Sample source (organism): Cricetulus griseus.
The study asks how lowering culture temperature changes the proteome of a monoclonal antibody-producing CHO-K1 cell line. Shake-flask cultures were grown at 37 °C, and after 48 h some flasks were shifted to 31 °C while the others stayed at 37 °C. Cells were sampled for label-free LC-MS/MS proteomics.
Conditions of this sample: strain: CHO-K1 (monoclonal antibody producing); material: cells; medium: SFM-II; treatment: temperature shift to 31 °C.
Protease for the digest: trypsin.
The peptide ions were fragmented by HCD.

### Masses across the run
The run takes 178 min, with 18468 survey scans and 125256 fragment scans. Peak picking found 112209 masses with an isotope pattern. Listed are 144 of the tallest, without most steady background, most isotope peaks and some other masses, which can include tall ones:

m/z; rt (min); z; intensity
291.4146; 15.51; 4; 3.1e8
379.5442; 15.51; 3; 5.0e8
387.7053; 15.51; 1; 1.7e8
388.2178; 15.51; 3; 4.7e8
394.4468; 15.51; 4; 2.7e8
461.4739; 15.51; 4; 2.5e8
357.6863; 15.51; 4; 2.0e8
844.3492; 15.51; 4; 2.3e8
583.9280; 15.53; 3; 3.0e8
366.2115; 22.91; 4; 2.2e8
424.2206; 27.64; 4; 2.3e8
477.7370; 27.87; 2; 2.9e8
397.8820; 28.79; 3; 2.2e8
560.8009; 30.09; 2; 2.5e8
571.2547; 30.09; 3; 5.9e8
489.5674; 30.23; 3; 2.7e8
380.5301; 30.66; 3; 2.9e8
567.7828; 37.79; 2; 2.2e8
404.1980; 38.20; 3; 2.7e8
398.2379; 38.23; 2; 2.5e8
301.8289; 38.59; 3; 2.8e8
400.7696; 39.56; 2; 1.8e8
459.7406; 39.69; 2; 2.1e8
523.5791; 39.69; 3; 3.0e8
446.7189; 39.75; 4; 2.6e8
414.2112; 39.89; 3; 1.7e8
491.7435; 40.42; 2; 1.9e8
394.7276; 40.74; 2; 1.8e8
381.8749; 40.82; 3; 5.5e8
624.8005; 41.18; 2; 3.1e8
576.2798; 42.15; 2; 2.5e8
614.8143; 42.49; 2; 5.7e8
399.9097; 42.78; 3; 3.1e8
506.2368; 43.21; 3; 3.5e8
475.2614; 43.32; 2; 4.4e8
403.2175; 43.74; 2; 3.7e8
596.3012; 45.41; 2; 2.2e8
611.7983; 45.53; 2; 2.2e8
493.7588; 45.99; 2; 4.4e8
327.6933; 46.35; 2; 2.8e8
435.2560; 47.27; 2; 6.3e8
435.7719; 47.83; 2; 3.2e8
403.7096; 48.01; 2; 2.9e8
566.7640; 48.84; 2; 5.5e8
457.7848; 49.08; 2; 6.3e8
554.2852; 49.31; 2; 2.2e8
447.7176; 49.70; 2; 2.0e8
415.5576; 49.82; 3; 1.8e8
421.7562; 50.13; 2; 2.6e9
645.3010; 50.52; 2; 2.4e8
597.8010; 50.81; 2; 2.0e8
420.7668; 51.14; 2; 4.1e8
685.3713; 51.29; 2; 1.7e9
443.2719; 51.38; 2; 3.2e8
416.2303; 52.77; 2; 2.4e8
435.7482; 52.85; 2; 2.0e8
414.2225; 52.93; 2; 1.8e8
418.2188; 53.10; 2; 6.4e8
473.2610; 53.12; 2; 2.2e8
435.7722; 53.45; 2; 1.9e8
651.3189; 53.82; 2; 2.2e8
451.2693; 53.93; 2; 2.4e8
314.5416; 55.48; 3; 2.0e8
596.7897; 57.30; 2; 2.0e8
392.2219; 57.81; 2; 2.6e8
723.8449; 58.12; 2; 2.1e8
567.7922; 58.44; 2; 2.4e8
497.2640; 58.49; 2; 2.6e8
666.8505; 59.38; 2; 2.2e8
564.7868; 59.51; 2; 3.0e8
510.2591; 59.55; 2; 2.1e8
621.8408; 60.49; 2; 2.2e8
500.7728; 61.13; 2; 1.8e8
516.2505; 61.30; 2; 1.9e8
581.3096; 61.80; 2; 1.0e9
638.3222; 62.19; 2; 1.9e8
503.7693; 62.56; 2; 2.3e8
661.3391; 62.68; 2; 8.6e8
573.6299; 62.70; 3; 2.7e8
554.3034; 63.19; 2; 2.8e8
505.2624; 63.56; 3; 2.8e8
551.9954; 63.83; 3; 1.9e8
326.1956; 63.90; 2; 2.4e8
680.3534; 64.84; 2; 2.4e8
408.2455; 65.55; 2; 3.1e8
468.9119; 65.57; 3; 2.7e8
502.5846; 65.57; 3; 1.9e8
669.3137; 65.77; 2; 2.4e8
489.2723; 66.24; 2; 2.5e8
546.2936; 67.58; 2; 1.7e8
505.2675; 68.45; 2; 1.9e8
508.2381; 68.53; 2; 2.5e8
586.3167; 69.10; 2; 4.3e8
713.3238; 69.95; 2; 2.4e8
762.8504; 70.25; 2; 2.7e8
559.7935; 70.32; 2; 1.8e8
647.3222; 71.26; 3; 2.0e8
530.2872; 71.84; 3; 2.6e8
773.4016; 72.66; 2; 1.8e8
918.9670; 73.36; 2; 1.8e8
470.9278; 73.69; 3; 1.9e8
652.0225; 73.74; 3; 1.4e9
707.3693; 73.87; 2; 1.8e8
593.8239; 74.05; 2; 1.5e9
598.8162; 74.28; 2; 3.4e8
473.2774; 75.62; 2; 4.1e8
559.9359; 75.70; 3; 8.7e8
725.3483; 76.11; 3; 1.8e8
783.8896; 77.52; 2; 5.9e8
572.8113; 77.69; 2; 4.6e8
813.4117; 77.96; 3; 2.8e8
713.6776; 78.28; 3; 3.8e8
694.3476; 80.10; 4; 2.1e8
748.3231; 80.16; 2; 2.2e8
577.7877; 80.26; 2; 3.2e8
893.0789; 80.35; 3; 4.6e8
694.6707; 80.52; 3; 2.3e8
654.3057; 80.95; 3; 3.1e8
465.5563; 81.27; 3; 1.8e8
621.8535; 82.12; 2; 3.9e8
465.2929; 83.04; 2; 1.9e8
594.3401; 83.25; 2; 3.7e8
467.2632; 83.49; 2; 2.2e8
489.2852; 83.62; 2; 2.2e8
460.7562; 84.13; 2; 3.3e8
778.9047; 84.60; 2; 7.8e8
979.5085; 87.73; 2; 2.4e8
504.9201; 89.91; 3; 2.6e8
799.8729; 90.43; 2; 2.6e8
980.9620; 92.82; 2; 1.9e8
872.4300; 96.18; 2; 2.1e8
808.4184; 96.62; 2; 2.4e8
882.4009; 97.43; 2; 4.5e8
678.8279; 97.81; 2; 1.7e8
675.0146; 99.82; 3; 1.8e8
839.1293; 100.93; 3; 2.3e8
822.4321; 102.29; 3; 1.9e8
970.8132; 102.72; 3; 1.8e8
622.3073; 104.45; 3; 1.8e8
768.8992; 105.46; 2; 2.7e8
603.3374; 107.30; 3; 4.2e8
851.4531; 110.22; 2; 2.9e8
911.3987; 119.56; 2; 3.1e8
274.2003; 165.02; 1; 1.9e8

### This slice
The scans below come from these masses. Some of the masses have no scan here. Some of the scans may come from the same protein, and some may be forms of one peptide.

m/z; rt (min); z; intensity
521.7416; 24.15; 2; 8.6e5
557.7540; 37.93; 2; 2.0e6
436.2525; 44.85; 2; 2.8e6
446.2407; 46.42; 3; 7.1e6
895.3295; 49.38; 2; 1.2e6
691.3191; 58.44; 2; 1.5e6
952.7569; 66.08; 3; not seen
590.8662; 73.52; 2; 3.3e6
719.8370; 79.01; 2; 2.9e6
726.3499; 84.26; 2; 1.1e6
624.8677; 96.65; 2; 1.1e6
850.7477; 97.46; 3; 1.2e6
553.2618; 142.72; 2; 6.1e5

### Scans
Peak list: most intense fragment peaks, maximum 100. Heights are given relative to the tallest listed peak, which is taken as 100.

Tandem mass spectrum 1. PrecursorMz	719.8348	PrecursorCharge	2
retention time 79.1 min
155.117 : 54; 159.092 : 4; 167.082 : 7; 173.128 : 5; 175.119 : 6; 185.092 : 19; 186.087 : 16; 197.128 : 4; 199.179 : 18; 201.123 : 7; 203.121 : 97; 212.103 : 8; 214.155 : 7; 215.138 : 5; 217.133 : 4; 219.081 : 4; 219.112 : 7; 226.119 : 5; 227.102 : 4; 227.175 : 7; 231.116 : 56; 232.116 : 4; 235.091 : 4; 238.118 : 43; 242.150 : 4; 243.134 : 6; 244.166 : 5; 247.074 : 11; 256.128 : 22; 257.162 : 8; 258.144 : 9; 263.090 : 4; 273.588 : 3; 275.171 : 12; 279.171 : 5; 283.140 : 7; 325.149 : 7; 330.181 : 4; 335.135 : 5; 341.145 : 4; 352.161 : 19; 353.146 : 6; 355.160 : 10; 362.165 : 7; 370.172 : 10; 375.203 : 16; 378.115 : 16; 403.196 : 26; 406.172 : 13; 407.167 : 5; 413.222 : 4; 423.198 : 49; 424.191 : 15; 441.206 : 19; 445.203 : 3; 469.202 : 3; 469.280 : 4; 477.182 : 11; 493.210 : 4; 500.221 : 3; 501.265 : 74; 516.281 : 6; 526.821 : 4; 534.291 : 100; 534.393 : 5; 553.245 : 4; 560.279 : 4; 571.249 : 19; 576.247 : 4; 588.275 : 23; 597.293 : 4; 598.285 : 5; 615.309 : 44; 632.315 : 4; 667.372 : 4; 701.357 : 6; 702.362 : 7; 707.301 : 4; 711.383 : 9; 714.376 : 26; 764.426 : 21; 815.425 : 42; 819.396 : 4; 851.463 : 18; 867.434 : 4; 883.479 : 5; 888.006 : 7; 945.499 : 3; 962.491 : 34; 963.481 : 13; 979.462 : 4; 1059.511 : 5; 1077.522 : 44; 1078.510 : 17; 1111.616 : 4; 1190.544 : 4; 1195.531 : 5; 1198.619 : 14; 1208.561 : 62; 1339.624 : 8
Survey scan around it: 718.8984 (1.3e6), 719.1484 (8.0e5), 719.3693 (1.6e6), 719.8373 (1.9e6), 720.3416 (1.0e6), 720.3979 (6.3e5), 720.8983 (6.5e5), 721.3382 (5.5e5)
Potential peptides: {"VMMDFTVNPEQK": "99%"}
From: Small ribosomal subunit protein mS39 (Ptcd3, A0A8C2LV87)
Fragment ions:
203.121: a2
501.265: y4
1208.561: y10
231.116: b2
1077.522: y9
615.309: y5
815.425: y7
962.491: y8
714.376: y6
378.115: internal-MMD
275.171: y2
477.182: b4
355.160: internal-PEQ
258.144: y2-NH3
257.162: y2-H2O
598.285: y5-NH3
1059.511: y9-H2O
597.293: y5-H2O
341.145: internal-NPE
1190.544: y10-H2O
469.202: internal-NPEQ
Probable co-eluting peptide: QLSFISPPTPQPK (2+), giving b2 242.150, y2 244.166, y4 469.280, y6 667.372, y7 764.426, y8 851.463, y10 1111.616

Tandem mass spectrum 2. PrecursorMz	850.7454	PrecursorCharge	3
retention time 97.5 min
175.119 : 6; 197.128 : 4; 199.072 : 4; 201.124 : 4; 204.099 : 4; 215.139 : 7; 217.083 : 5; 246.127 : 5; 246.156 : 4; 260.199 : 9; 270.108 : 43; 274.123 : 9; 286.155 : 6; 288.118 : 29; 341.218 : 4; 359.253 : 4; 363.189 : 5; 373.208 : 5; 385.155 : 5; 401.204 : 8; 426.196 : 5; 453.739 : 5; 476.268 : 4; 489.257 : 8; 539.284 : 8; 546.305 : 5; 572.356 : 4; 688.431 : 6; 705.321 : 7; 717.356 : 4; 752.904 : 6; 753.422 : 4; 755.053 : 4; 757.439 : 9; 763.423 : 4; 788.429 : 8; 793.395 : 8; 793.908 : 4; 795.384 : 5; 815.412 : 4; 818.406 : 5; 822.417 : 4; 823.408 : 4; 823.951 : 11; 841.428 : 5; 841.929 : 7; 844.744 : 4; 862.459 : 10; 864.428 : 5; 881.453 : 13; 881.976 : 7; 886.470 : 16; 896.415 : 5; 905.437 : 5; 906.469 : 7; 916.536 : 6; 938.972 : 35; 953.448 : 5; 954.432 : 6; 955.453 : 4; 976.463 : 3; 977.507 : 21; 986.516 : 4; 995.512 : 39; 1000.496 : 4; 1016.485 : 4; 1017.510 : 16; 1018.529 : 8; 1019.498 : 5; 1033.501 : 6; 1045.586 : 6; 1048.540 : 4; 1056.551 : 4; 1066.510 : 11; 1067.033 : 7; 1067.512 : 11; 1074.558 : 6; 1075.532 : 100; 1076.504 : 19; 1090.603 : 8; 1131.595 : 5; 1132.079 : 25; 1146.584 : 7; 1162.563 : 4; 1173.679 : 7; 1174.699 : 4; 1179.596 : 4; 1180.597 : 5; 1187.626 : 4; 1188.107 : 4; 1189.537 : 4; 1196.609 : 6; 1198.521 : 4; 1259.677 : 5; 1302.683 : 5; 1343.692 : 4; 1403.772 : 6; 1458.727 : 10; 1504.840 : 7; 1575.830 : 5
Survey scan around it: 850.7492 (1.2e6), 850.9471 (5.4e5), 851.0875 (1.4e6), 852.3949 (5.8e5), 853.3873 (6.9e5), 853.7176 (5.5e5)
Potential peptides: {"ASEIC(+57.02)LDDAATTEKELDTVEVLK": "90%"}
From: Nischarin (Nisch, A0A9J7EWY4)
Fragment ions:
1075.532: y19++
270.108: b3-H2O
995.512: y18++
938.972: y17++
288.118: b3
1132.079: y20++
881.453: y16++
823.951: y15++
1066.510: y19-H2O++
260.199: y2
274.123: internal-IC(+57.02)
788.429: y14++
401.204: b4
1067.033: y19-NH3++
1173.679: y10
1504.840: y13
1403.772: y12
688.431: y6
916.536: y8
1045.586: y9
752.904: y13++
1196.609: y21++
246.127: internal-IC(+57.02)-CO
373.208: a4
217.083: internal-SE
1575.830: y14
199.072: internal-SE-H2O
986.516: y18-H2O++
201.124: internal-TV
755.053: y20+++
844.744: precursor-H2O+++

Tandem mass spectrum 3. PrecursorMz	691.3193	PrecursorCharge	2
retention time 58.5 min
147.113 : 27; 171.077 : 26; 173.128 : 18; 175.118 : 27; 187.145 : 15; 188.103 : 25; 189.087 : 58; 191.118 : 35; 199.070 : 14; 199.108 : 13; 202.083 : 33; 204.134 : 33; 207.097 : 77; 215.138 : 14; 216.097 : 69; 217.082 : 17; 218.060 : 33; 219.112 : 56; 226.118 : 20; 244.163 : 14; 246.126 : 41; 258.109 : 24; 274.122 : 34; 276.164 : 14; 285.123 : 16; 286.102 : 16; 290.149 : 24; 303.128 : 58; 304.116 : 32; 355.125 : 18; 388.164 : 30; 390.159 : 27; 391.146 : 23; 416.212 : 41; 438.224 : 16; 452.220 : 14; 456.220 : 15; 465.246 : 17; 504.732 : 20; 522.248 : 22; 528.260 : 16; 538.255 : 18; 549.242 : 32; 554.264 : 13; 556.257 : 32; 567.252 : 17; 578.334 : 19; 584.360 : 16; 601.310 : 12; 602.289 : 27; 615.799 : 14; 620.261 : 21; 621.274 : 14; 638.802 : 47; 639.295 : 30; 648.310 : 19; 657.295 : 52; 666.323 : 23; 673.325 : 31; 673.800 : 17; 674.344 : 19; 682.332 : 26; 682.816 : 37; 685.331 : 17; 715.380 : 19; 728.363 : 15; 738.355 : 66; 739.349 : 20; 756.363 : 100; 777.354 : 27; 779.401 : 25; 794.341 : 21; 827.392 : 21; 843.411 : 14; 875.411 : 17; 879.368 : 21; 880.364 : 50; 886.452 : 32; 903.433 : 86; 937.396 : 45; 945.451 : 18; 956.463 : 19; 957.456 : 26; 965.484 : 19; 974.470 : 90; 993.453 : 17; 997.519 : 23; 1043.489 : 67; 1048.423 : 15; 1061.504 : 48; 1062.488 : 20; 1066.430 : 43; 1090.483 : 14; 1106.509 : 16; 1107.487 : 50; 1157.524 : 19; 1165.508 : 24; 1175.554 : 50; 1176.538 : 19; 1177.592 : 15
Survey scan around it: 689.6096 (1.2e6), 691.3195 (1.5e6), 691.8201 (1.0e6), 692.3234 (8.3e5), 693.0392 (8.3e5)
Potential peptides: {"FAAEHTVFASNTS": "99%"}
From: Hydroxyacyl-coenzyme A dehydrogenase, mitochondrial (Hadh, A0A9J7F9H9)
Fragment ions:
756.363: b7
974.470: b9
903.433: b8
207.097: y2
216.097: internal-NT
1043.489: b10-H2O
738.355: b7-H2O
303.128: y3-H2O
189.087: y2-H2O
219.112: b2
657.295: b6
1175.554: b11
1061.504: b10
638.802: b12++
191.118: a2
202.083: internal-SN
304.116: y3-NH3
390.159: y4-H2O
188.103: internal-NT-CO
290.149: b3
391.146: y4-NH3
522.248: b10-H2O++
1157.524: b11-H2O
956.463: b9-H2O
452.220: b8++

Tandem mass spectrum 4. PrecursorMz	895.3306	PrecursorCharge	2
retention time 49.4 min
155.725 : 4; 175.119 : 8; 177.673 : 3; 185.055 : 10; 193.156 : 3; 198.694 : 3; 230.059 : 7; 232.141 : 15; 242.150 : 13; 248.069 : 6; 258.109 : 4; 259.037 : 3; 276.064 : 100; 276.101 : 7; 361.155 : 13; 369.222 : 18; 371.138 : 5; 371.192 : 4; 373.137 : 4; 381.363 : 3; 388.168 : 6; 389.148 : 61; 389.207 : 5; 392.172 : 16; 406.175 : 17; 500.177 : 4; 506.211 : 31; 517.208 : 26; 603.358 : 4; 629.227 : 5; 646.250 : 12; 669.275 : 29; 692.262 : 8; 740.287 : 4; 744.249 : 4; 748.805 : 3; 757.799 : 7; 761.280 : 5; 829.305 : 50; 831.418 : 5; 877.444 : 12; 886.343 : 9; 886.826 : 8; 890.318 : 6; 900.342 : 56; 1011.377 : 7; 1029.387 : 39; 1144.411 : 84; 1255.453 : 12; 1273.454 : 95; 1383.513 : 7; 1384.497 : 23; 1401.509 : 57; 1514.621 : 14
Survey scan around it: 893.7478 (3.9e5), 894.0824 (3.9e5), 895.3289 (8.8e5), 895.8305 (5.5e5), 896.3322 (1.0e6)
Potential peptides: {"C(+57.02)DLQEDEAC(+57.02)YNC(+57.02)GR": "99%"}
From: CCHC-type zinc finger nucleic acid binding protein (Cnbp, A0A9J7GF54)
Fragment ions:
276.064: b2
1273.454: y10
1144.411: y9
389.148: b3
1401.509: y11
900.342: y7
829.305: y6
1029.387: y8
506.211: y4
669.275: y5
517.208: b4
1384.497: y11-NH3
392.172: y3
232.141: y2
361.155: a3
242.150: internal-LQ
646.250: b5
1255.453: y10-H2O
886.826: precursor-NH3++
175.119: y1
692.262: y11-H2O++
1011.377: y8-H2O
757.799: y12++
1383.513: y11-H2O
248.069: a2
890.318: b7
761.280: b6
629.227: b5-NH3
371.138: b3-H2O
744.249: b6-NH3
371.192: internal-LQE
373.137: internal-QED
258.109: internal-QE
500.177: b4-NH3
748.805: y12-H2O++

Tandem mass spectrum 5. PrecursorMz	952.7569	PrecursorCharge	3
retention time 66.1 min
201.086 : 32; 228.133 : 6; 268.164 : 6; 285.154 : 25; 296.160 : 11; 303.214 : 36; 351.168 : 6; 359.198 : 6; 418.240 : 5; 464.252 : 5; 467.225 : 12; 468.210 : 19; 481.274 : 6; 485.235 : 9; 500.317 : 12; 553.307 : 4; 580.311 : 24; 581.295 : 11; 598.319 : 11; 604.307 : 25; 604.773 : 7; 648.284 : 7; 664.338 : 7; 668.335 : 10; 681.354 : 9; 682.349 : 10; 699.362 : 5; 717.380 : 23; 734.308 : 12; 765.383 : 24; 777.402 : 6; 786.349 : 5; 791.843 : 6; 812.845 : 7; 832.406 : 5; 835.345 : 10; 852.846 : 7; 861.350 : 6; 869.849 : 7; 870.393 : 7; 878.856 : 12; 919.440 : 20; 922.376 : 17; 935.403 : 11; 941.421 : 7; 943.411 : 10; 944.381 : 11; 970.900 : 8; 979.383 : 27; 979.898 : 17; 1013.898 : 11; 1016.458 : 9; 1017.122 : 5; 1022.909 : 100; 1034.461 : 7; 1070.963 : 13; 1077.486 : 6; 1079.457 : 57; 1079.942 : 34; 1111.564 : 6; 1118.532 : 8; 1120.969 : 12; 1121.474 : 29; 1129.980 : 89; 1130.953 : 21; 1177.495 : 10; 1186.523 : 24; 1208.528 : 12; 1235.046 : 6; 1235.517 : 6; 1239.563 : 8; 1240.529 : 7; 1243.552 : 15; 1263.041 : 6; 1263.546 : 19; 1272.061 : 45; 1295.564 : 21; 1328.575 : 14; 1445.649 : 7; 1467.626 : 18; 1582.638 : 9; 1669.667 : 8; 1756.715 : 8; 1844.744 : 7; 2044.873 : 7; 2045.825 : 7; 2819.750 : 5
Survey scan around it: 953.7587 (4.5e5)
Potential peptides: {"EALGNLTISNSSSDGDSSSDSDIGEDKR": "99%"}
From: Small ribosomal subunit protein mS39 (Ptcd3, A0A8C2LV87)
Fragment ions:
1022.909: y20++
1129.980: y22++
1079.457: y21++
1272.061: y25++
303.214: y2
201.086: b2
1121.474: y22-NH3++
979.383: y19++
604.307: y5
285.154: internal-LGN
1186.523: y23++
580.311: b6-H2O
717.380: y6
1295.564: y12
919.440: y8
1263.546: y25-NH3++
468.210: b5-NH3
1467.626: y14
922.376: y18++
1243.552: y24++
1328.575: y26++
878.856: y17++
467.225: b5-H2O
734.308: y14++
1120.969: y22-H2O++
1208.528: y11
1013.898: y20-H2O++
581.295: b6-NH3
598.319: b6
296.160: b3-H2O
1177.495: y23-H2O++
835.345: y16++
682.349: b7-NH3
681.354: b7-H2O
1582.638: y15
485.235: b5
1016.458: y9-H2O
1756.715: y17
970.900: y19-NH3++
1669.667: y16
1034.461: y9
604.773: y11++
648.284: y12++
869.849: y17-H2O++
1235.046: y24-NH3++
1263.041: y25-H2O++
359.198: y6++
228.133: internal-NL
832.406: y7
418.240: y3
699.362: b7

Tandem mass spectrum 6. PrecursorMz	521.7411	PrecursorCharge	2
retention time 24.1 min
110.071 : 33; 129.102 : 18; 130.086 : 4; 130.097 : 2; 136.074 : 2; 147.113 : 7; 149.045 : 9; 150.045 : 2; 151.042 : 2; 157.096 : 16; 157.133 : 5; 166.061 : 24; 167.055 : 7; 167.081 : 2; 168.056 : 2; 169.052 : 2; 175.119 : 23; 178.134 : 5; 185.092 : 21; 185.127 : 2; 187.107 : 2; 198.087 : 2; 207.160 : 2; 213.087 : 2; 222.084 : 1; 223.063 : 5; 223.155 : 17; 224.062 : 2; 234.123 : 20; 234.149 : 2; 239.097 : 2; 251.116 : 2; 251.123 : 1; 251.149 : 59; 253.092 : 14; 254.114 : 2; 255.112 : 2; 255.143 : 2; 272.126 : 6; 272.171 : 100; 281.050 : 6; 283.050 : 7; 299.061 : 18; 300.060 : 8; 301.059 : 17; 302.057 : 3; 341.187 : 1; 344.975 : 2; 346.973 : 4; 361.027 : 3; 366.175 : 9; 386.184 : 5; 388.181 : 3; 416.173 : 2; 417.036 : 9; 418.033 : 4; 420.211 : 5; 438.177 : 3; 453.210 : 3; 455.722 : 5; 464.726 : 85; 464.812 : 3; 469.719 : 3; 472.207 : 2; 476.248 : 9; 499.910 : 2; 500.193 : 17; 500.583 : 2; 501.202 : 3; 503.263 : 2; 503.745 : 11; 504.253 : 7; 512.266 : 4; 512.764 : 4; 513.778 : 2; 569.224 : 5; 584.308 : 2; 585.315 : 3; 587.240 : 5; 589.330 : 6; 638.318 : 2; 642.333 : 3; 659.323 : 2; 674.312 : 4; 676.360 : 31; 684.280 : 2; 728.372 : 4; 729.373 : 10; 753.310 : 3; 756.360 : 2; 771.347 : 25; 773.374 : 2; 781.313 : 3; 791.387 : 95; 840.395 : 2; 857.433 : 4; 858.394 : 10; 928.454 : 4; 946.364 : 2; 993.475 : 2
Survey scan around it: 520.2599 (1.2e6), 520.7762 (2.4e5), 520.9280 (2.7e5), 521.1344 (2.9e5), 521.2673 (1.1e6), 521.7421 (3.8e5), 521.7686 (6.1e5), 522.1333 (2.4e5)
Potential peptides: {"SPSPSAEDPR": "98%"}
From: Metastasis-associated protein MTA3 (A0A8C2M3S7)
Fragment ions:
272.171: y2
175.119: y1
185.092: b2
157.096: a2
858.394: y8
272.126: b3
386.184: y7++
674.312: y6
753.310: b8-H2O
254.114: b3-H2O
167.081: b2-H2O
255.143: y2-NH3
Probable co-eluting peptide: LHDSLATER (2+), giving b2 251.149, b3 366.175, b4 453.210, y4 476.248, y5 589.330, y6 676.360, y7 791.387

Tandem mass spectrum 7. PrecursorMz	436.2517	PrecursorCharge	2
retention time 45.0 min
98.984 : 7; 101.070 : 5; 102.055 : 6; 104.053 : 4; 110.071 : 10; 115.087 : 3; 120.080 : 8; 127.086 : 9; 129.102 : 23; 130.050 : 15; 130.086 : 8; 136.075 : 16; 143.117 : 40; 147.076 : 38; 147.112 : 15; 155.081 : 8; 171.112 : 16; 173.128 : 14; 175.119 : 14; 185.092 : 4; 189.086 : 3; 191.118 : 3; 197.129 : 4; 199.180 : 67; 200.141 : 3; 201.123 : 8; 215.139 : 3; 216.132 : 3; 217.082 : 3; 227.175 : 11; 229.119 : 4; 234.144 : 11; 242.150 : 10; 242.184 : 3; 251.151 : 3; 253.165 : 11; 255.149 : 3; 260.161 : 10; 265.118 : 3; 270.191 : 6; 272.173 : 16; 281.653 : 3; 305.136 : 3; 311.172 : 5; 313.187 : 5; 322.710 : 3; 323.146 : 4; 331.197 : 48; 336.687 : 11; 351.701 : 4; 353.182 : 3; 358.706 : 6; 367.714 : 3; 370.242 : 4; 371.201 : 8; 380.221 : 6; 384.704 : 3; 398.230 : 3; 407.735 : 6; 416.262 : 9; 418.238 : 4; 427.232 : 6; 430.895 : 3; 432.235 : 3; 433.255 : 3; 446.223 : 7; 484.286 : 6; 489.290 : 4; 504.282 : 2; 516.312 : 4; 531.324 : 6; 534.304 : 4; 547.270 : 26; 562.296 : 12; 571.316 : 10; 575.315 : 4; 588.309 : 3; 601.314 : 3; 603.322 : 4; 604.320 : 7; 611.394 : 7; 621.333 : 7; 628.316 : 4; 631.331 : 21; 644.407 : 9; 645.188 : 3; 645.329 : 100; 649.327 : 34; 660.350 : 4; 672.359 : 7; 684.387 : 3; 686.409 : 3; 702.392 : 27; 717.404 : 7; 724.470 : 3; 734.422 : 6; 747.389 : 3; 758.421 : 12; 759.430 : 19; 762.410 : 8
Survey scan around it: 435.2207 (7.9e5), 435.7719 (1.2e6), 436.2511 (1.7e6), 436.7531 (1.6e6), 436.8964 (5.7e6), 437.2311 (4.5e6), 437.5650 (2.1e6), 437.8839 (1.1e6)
Potential peptides: {"LIGGDLQR": "90%"}
From: Small ribosomal subunit protein mS39 (Ptcd3, A0A8C2LV87)
Fragment ions:
645.329: y6
199.180: a2
175.119: y1
758.421: y7
227.175: b2
416.262: y3
371.201: y7-NH3++
101.070: immonium Q
588.309: y5
Probable co-eluting peptide: IRYESLTDPSK (3+), giving y1 147.112, y2 234.144, b2 270.191, y3 331.197, b3 433.255, y4 446.223, y5 547.270, b4 562.296, b5 649.327, y7 747.389, b6 762.410

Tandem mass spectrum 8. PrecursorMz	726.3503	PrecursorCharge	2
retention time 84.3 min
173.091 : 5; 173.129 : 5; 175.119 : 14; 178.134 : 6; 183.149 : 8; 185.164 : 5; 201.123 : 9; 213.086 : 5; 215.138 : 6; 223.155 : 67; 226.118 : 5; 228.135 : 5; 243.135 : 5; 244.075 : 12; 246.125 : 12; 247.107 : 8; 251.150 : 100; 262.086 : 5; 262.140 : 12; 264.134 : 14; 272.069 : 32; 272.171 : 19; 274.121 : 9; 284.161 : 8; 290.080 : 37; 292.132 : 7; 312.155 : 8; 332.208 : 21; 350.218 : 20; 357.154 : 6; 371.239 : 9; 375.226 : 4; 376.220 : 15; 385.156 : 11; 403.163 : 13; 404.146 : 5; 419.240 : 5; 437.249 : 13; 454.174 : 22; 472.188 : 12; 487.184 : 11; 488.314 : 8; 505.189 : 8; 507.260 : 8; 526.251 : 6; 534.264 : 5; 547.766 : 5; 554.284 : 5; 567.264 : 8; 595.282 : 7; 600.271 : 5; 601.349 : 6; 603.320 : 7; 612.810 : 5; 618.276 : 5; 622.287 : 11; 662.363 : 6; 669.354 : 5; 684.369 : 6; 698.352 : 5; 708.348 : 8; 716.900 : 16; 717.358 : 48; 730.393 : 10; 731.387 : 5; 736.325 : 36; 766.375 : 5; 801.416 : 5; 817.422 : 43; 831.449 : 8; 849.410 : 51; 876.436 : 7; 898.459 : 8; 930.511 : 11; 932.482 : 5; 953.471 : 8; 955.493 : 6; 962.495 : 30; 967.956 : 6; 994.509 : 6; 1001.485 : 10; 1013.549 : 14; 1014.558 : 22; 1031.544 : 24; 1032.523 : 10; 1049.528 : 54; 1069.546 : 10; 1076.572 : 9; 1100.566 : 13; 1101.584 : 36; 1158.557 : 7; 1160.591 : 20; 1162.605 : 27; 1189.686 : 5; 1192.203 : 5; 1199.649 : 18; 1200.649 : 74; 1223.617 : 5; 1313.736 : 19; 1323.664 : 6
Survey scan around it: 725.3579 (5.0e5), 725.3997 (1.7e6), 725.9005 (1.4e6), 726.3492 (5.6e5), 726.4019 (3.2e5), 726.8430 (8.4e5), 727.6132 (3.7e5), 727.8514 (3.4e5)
Potential peptides: {"EC(+57.02)LSLLNDMTQK": "90%"}
From: Nucleoporin NDC1 (Ndc1, A0A8C2N207)
Fragment ions:
1049.528: y9
849.410: y7
290.080: b2
736.325: y6
272.069: b2-H2O
962.495: y8
1162.605: y10
376.220: y3
403.163: b3
472.188: b4-H2O
622.287: y5
385.156: b3-H2O
507.260: y4
698.352: b6-H2O
262.086: a2
Probable co-eluting peptide: QYETLSEMVVPR (2+), giving y1 175.119, y2 272.171, y3 371.239, y5 601.349, y6 730.393, y7 817.422, y8 930.511, y10 1160.591, y11 1323.664

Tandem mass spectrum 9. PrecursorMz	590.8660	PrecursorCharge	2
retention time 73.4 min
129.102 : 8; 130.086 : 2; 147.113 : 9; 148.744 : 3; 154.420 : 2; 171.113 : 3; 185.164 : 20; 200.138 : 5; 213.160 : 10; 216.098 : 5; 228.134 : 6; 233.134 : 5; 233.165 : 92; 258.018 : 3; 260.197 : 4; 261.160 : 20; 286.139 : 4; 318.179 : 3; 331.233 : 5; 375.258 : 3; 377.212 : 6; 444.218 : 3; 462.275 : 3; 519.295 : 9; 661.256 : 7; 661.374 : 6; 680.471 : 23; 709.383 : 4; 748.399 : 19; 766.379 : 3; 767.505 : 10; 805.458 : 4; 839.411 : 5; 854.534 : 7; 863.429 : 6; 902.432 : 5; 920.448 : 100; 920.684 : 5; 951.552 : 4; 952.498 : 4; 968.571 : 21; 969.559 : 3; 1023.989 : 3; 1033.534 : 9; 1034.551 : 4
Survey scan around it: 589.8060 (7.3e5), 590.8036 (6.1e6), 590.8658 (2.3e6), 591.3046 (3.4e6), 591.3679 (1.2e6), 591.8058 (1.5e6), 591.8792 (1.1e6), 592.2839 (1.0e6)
Potential peptides: {"VLNSSPPLIIK": "99%"}
From: Nucleoporin NDC1 (Ndc1, A0A8C2N207)
Fragment ions:
680.471: y6
968.571: y9
185.164: a2
767.505: y7
213.160: b2
147.113: y1
129.102: y1-H2O
854.534: y8
260.197: y2
951.552: y9-NH3
130.086: y1-NH3
Probable co-eluting peptide: FLGDSAAGMAIK (2+), giving b2 261.160, b3 318.179, y3 331.233, y4 462.275, y5 519.295, y7 661.374, y8 748.399, y9 863.429, y10 920.448, y11 1033.534

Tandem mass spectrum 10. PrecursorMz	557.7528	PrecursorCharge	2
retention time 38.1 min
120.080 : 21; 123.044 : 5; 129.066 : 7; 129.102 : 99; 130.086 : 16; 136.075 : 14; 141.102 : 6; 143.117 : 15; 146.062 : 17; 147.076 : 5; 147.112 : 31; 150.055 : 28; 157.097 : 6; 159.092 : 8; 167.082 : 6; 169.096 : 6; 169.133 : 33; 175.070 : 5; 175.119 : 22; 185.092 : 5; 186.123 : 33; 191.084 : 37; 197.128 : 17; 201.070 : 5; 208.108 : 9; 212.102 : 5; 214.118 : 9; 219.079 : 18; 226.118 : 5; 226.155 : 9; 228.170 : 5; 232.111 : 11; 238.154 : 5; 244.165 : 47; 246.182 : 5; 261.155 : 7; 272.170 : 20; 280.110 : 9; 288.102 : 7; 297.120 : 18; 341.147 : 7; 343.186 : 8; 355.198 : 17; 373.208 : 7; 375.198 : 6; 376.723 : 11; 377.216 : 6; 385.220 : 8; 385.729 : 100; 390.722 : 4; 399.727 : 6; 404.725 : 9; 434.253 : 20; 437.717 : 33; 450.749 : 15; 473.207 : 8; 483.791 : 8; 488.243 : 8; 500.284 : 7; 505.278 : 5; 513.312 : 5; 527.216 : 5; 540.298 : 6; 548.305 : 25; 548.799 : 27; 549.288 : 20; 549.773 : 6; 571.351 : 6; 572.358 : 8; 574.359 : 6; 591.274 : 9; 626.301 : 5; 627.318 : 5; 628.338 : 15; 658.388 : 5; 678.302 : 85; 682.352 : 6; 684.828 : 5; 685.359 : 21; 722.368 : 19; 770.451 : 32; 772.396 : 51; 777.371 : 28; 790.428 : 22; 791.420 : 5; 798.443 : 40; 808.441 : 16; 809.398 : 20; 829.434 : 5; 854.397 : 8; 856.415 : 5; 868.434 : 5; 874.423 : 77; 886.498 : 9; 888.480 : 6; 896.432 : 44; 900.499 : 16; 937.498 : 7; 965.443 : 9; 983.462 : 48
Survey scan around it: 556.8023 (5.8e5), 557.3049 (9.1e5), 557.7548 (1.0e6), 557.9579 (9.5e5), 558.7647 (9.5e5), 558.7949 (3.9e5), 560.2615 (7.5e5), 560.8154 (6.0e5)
Potential peptides: {"MSSSYSVEPK": "90%"}
From: Nucleoporin NDC1 (Ndc1, A0A8C2N207)
Fragment ions:
129.102: y1-H2O
983.462: y9
244.165: y2
896.432: y8
191.084: a2
147.112: y1
809.398: y7
722.368: y6
219.079: b2
355.198: y3-H2O
130.086: y1-NH3
136.075: immonium Y
226.155: y2-H2O
288.102: b3-H2O
373.208: y3
201.070: b2-H2O
Probable co-eluting peptide: RLDKDGIPVSSEAER (3+), giving y1 175.119, y3 375.198, b3 385.220, b4 513.312, y5 591.274, b5 628.338, y6 678.302, b6 685.359, y7 777.371, b7 798.443, y8 874.423

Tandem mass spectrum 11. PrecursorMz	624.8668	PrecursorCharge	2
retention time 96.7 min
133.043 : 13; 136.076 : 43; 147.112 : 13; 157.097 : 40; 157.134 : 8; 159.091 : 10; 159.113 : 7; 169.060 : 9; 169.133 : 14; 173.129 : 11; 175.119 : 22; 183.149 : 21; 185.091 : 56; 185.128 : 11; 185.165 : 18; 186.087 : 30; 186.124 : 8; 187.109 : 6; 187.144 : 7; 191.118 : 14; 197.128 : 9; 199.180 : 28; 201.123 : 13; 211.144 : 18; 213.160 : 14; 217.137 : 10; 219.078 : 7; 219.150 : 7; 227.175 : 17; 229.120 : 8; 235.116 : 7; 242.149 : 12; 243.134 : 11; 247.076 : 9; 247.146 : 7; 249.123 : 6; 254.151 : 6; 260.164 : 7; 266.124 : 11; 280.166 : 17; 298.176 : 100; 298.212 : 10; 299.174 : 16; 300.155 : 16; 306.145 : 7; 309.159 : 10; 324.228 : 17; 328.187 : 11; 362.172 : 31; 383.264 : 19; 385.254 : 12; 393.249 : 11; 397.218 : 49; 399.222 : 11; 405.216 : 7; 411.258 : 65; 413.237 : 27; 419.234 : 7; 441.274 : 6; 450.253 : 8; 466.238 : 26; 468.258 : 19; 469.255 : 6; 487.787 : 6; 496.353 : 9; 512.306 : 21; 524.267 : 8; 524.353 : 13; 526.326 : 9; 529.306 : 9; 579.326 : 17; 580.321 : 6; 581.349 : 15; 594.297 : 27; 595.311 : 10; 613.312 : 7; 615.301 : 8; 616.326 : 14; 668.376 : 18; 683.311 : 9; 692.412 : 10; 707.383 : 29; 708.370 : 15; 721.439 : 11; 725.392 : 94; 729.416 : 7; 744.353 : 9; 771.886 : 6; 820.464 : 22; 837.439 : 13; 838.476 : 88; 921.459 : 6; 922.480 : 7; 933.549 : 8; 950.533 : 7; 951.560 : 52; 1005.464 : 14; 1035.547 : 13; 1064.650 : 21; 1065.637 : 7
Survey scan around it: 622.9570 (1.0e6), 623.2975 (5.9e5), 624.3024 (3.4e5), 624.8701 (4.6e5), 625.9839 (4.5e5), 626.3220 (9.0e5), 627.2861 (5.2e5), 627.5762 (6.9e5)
Potential peptides: {"SPILLGSLAHQI": "99%"}
From: 3-hydroxyisobutyrate dehydrogenase (Hibadh, A0A8C2QE64)
Fragment ions:
298.176: b3
725.392: y7
838.476: y8
411.258: b4
185.091: b2
951.560: y9
397.218: y3
157.097: a2
707.383: y7-H2O
199.180: internal-IL-CO
820.464: y8-H2O
1064.650: y10
183.149: internal-PI-CO
383.264: a4
468.258: y4
668.376: y6
211.144: internal-PI
227.175: internal-IL
324.228: internal-PIL
280.166: b3-H2O
708.370: y7-NH3
581.349: y5
524.353: b5
201.123: internal-SL
242.149: y2-H2O
243.134: y2-NH3
266.124: internal-HQ
173.129: internal-SL-CO
393.249: b4-H2O
185.128: internal-LA
157.134: internal-LA-CO
933.549: y9-H2O
260.164: y2

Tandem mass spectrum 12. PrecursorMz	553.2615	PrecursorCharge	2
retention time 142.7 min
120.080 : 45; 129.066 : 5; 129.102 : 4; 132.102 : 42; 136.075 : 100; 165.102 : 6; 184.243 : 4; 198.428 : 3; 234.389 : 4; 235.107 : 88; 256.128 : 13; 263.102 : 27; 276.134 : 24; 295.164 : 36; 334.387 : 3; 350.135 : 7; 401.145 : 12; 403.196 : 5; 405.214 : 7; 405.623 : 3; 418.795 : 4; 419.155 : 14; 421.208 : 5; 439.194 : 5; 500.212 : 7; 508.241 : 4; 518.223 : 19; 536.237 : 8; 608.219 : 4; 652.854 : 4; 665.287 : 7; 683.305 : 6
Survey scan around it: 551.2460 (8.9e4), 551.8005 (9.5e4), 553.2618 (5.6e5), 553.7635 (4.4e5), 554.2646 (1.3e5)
Potential peptides: {"DFSSVFQYL": "99%"}
From: 3-hydroxyisobutyrate dehydrogenase (Hibadh, A0A8C2QE64)
Fragment ions:
136.075: immonium Y
235.107: a2
120.080: immonium F
132.102: y1
295.164: y2
263.102: b2
276.134: internal-FQ
518.223: b5-H2O
419.155: b4-H2O
536.237: b5
350.135: b3
405.214: y3-H2O
665.287: b6-H2O
683.305: b6
421.208: internal-FSSV
508.241: a5

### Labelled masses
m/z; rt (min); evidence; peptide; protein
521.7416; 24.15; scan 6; SPSPSAEDPR; Metastasis-associated protein MTA3 (A0A8C2M3S7)
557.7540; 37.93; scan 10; MSSSYSVEPK; Ndc1
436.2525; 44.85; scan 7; LIGGDLQR; Ptcd3
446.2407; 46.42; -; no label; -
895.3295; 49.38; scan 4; C(+57.02)DLQEDEAC(+57.02)YNC(+57.02)GR; Cnbp
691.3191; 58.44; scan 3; FAAEHTVFASNTS; Hadh
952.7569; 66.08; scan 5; EALGNLTISNSSSDGDSSSDSDIGEDKR; Ptcd3
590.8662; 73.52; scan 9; VLNSSPPLIIK; Ndc1
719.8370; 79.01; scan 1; VMMDFTVNPEQK; Ptcd3
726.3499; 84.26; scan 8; EC(+57.02)LSLLNDMTQK; Ndc1
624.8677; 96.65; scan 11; SPILLGSLAHQI; Hibadh
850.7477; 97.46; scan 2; ASEIC(+57.02)LDDAATTEKELDTVEVLK; Nisch
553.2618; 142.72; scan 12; DFSSVFQYL; Hibadh

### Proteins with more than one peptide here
- Scans 1, 5 and 7: 3 peptides of Small ribosomal subunit protein mS39 (Ptcd3, A0A8C2LV87). These scans cover residues 445-452 and 647-686 of its 688 residues.
- Scans 8, 9 and 10: 3 peptides of Nucleoporin NDC1 (Ndc1, A0A8C2N207). These scans cover residues 421-431, 471-482 and 496-505 of its 775 residues.
- Scans 11 and 12: 2 peptides of 3-hydroxyisobutyrate dehydrogenase (Hibadh, A0A8C2QE64). These scans cover residues 297-308 and 321-329 of its 335 residues.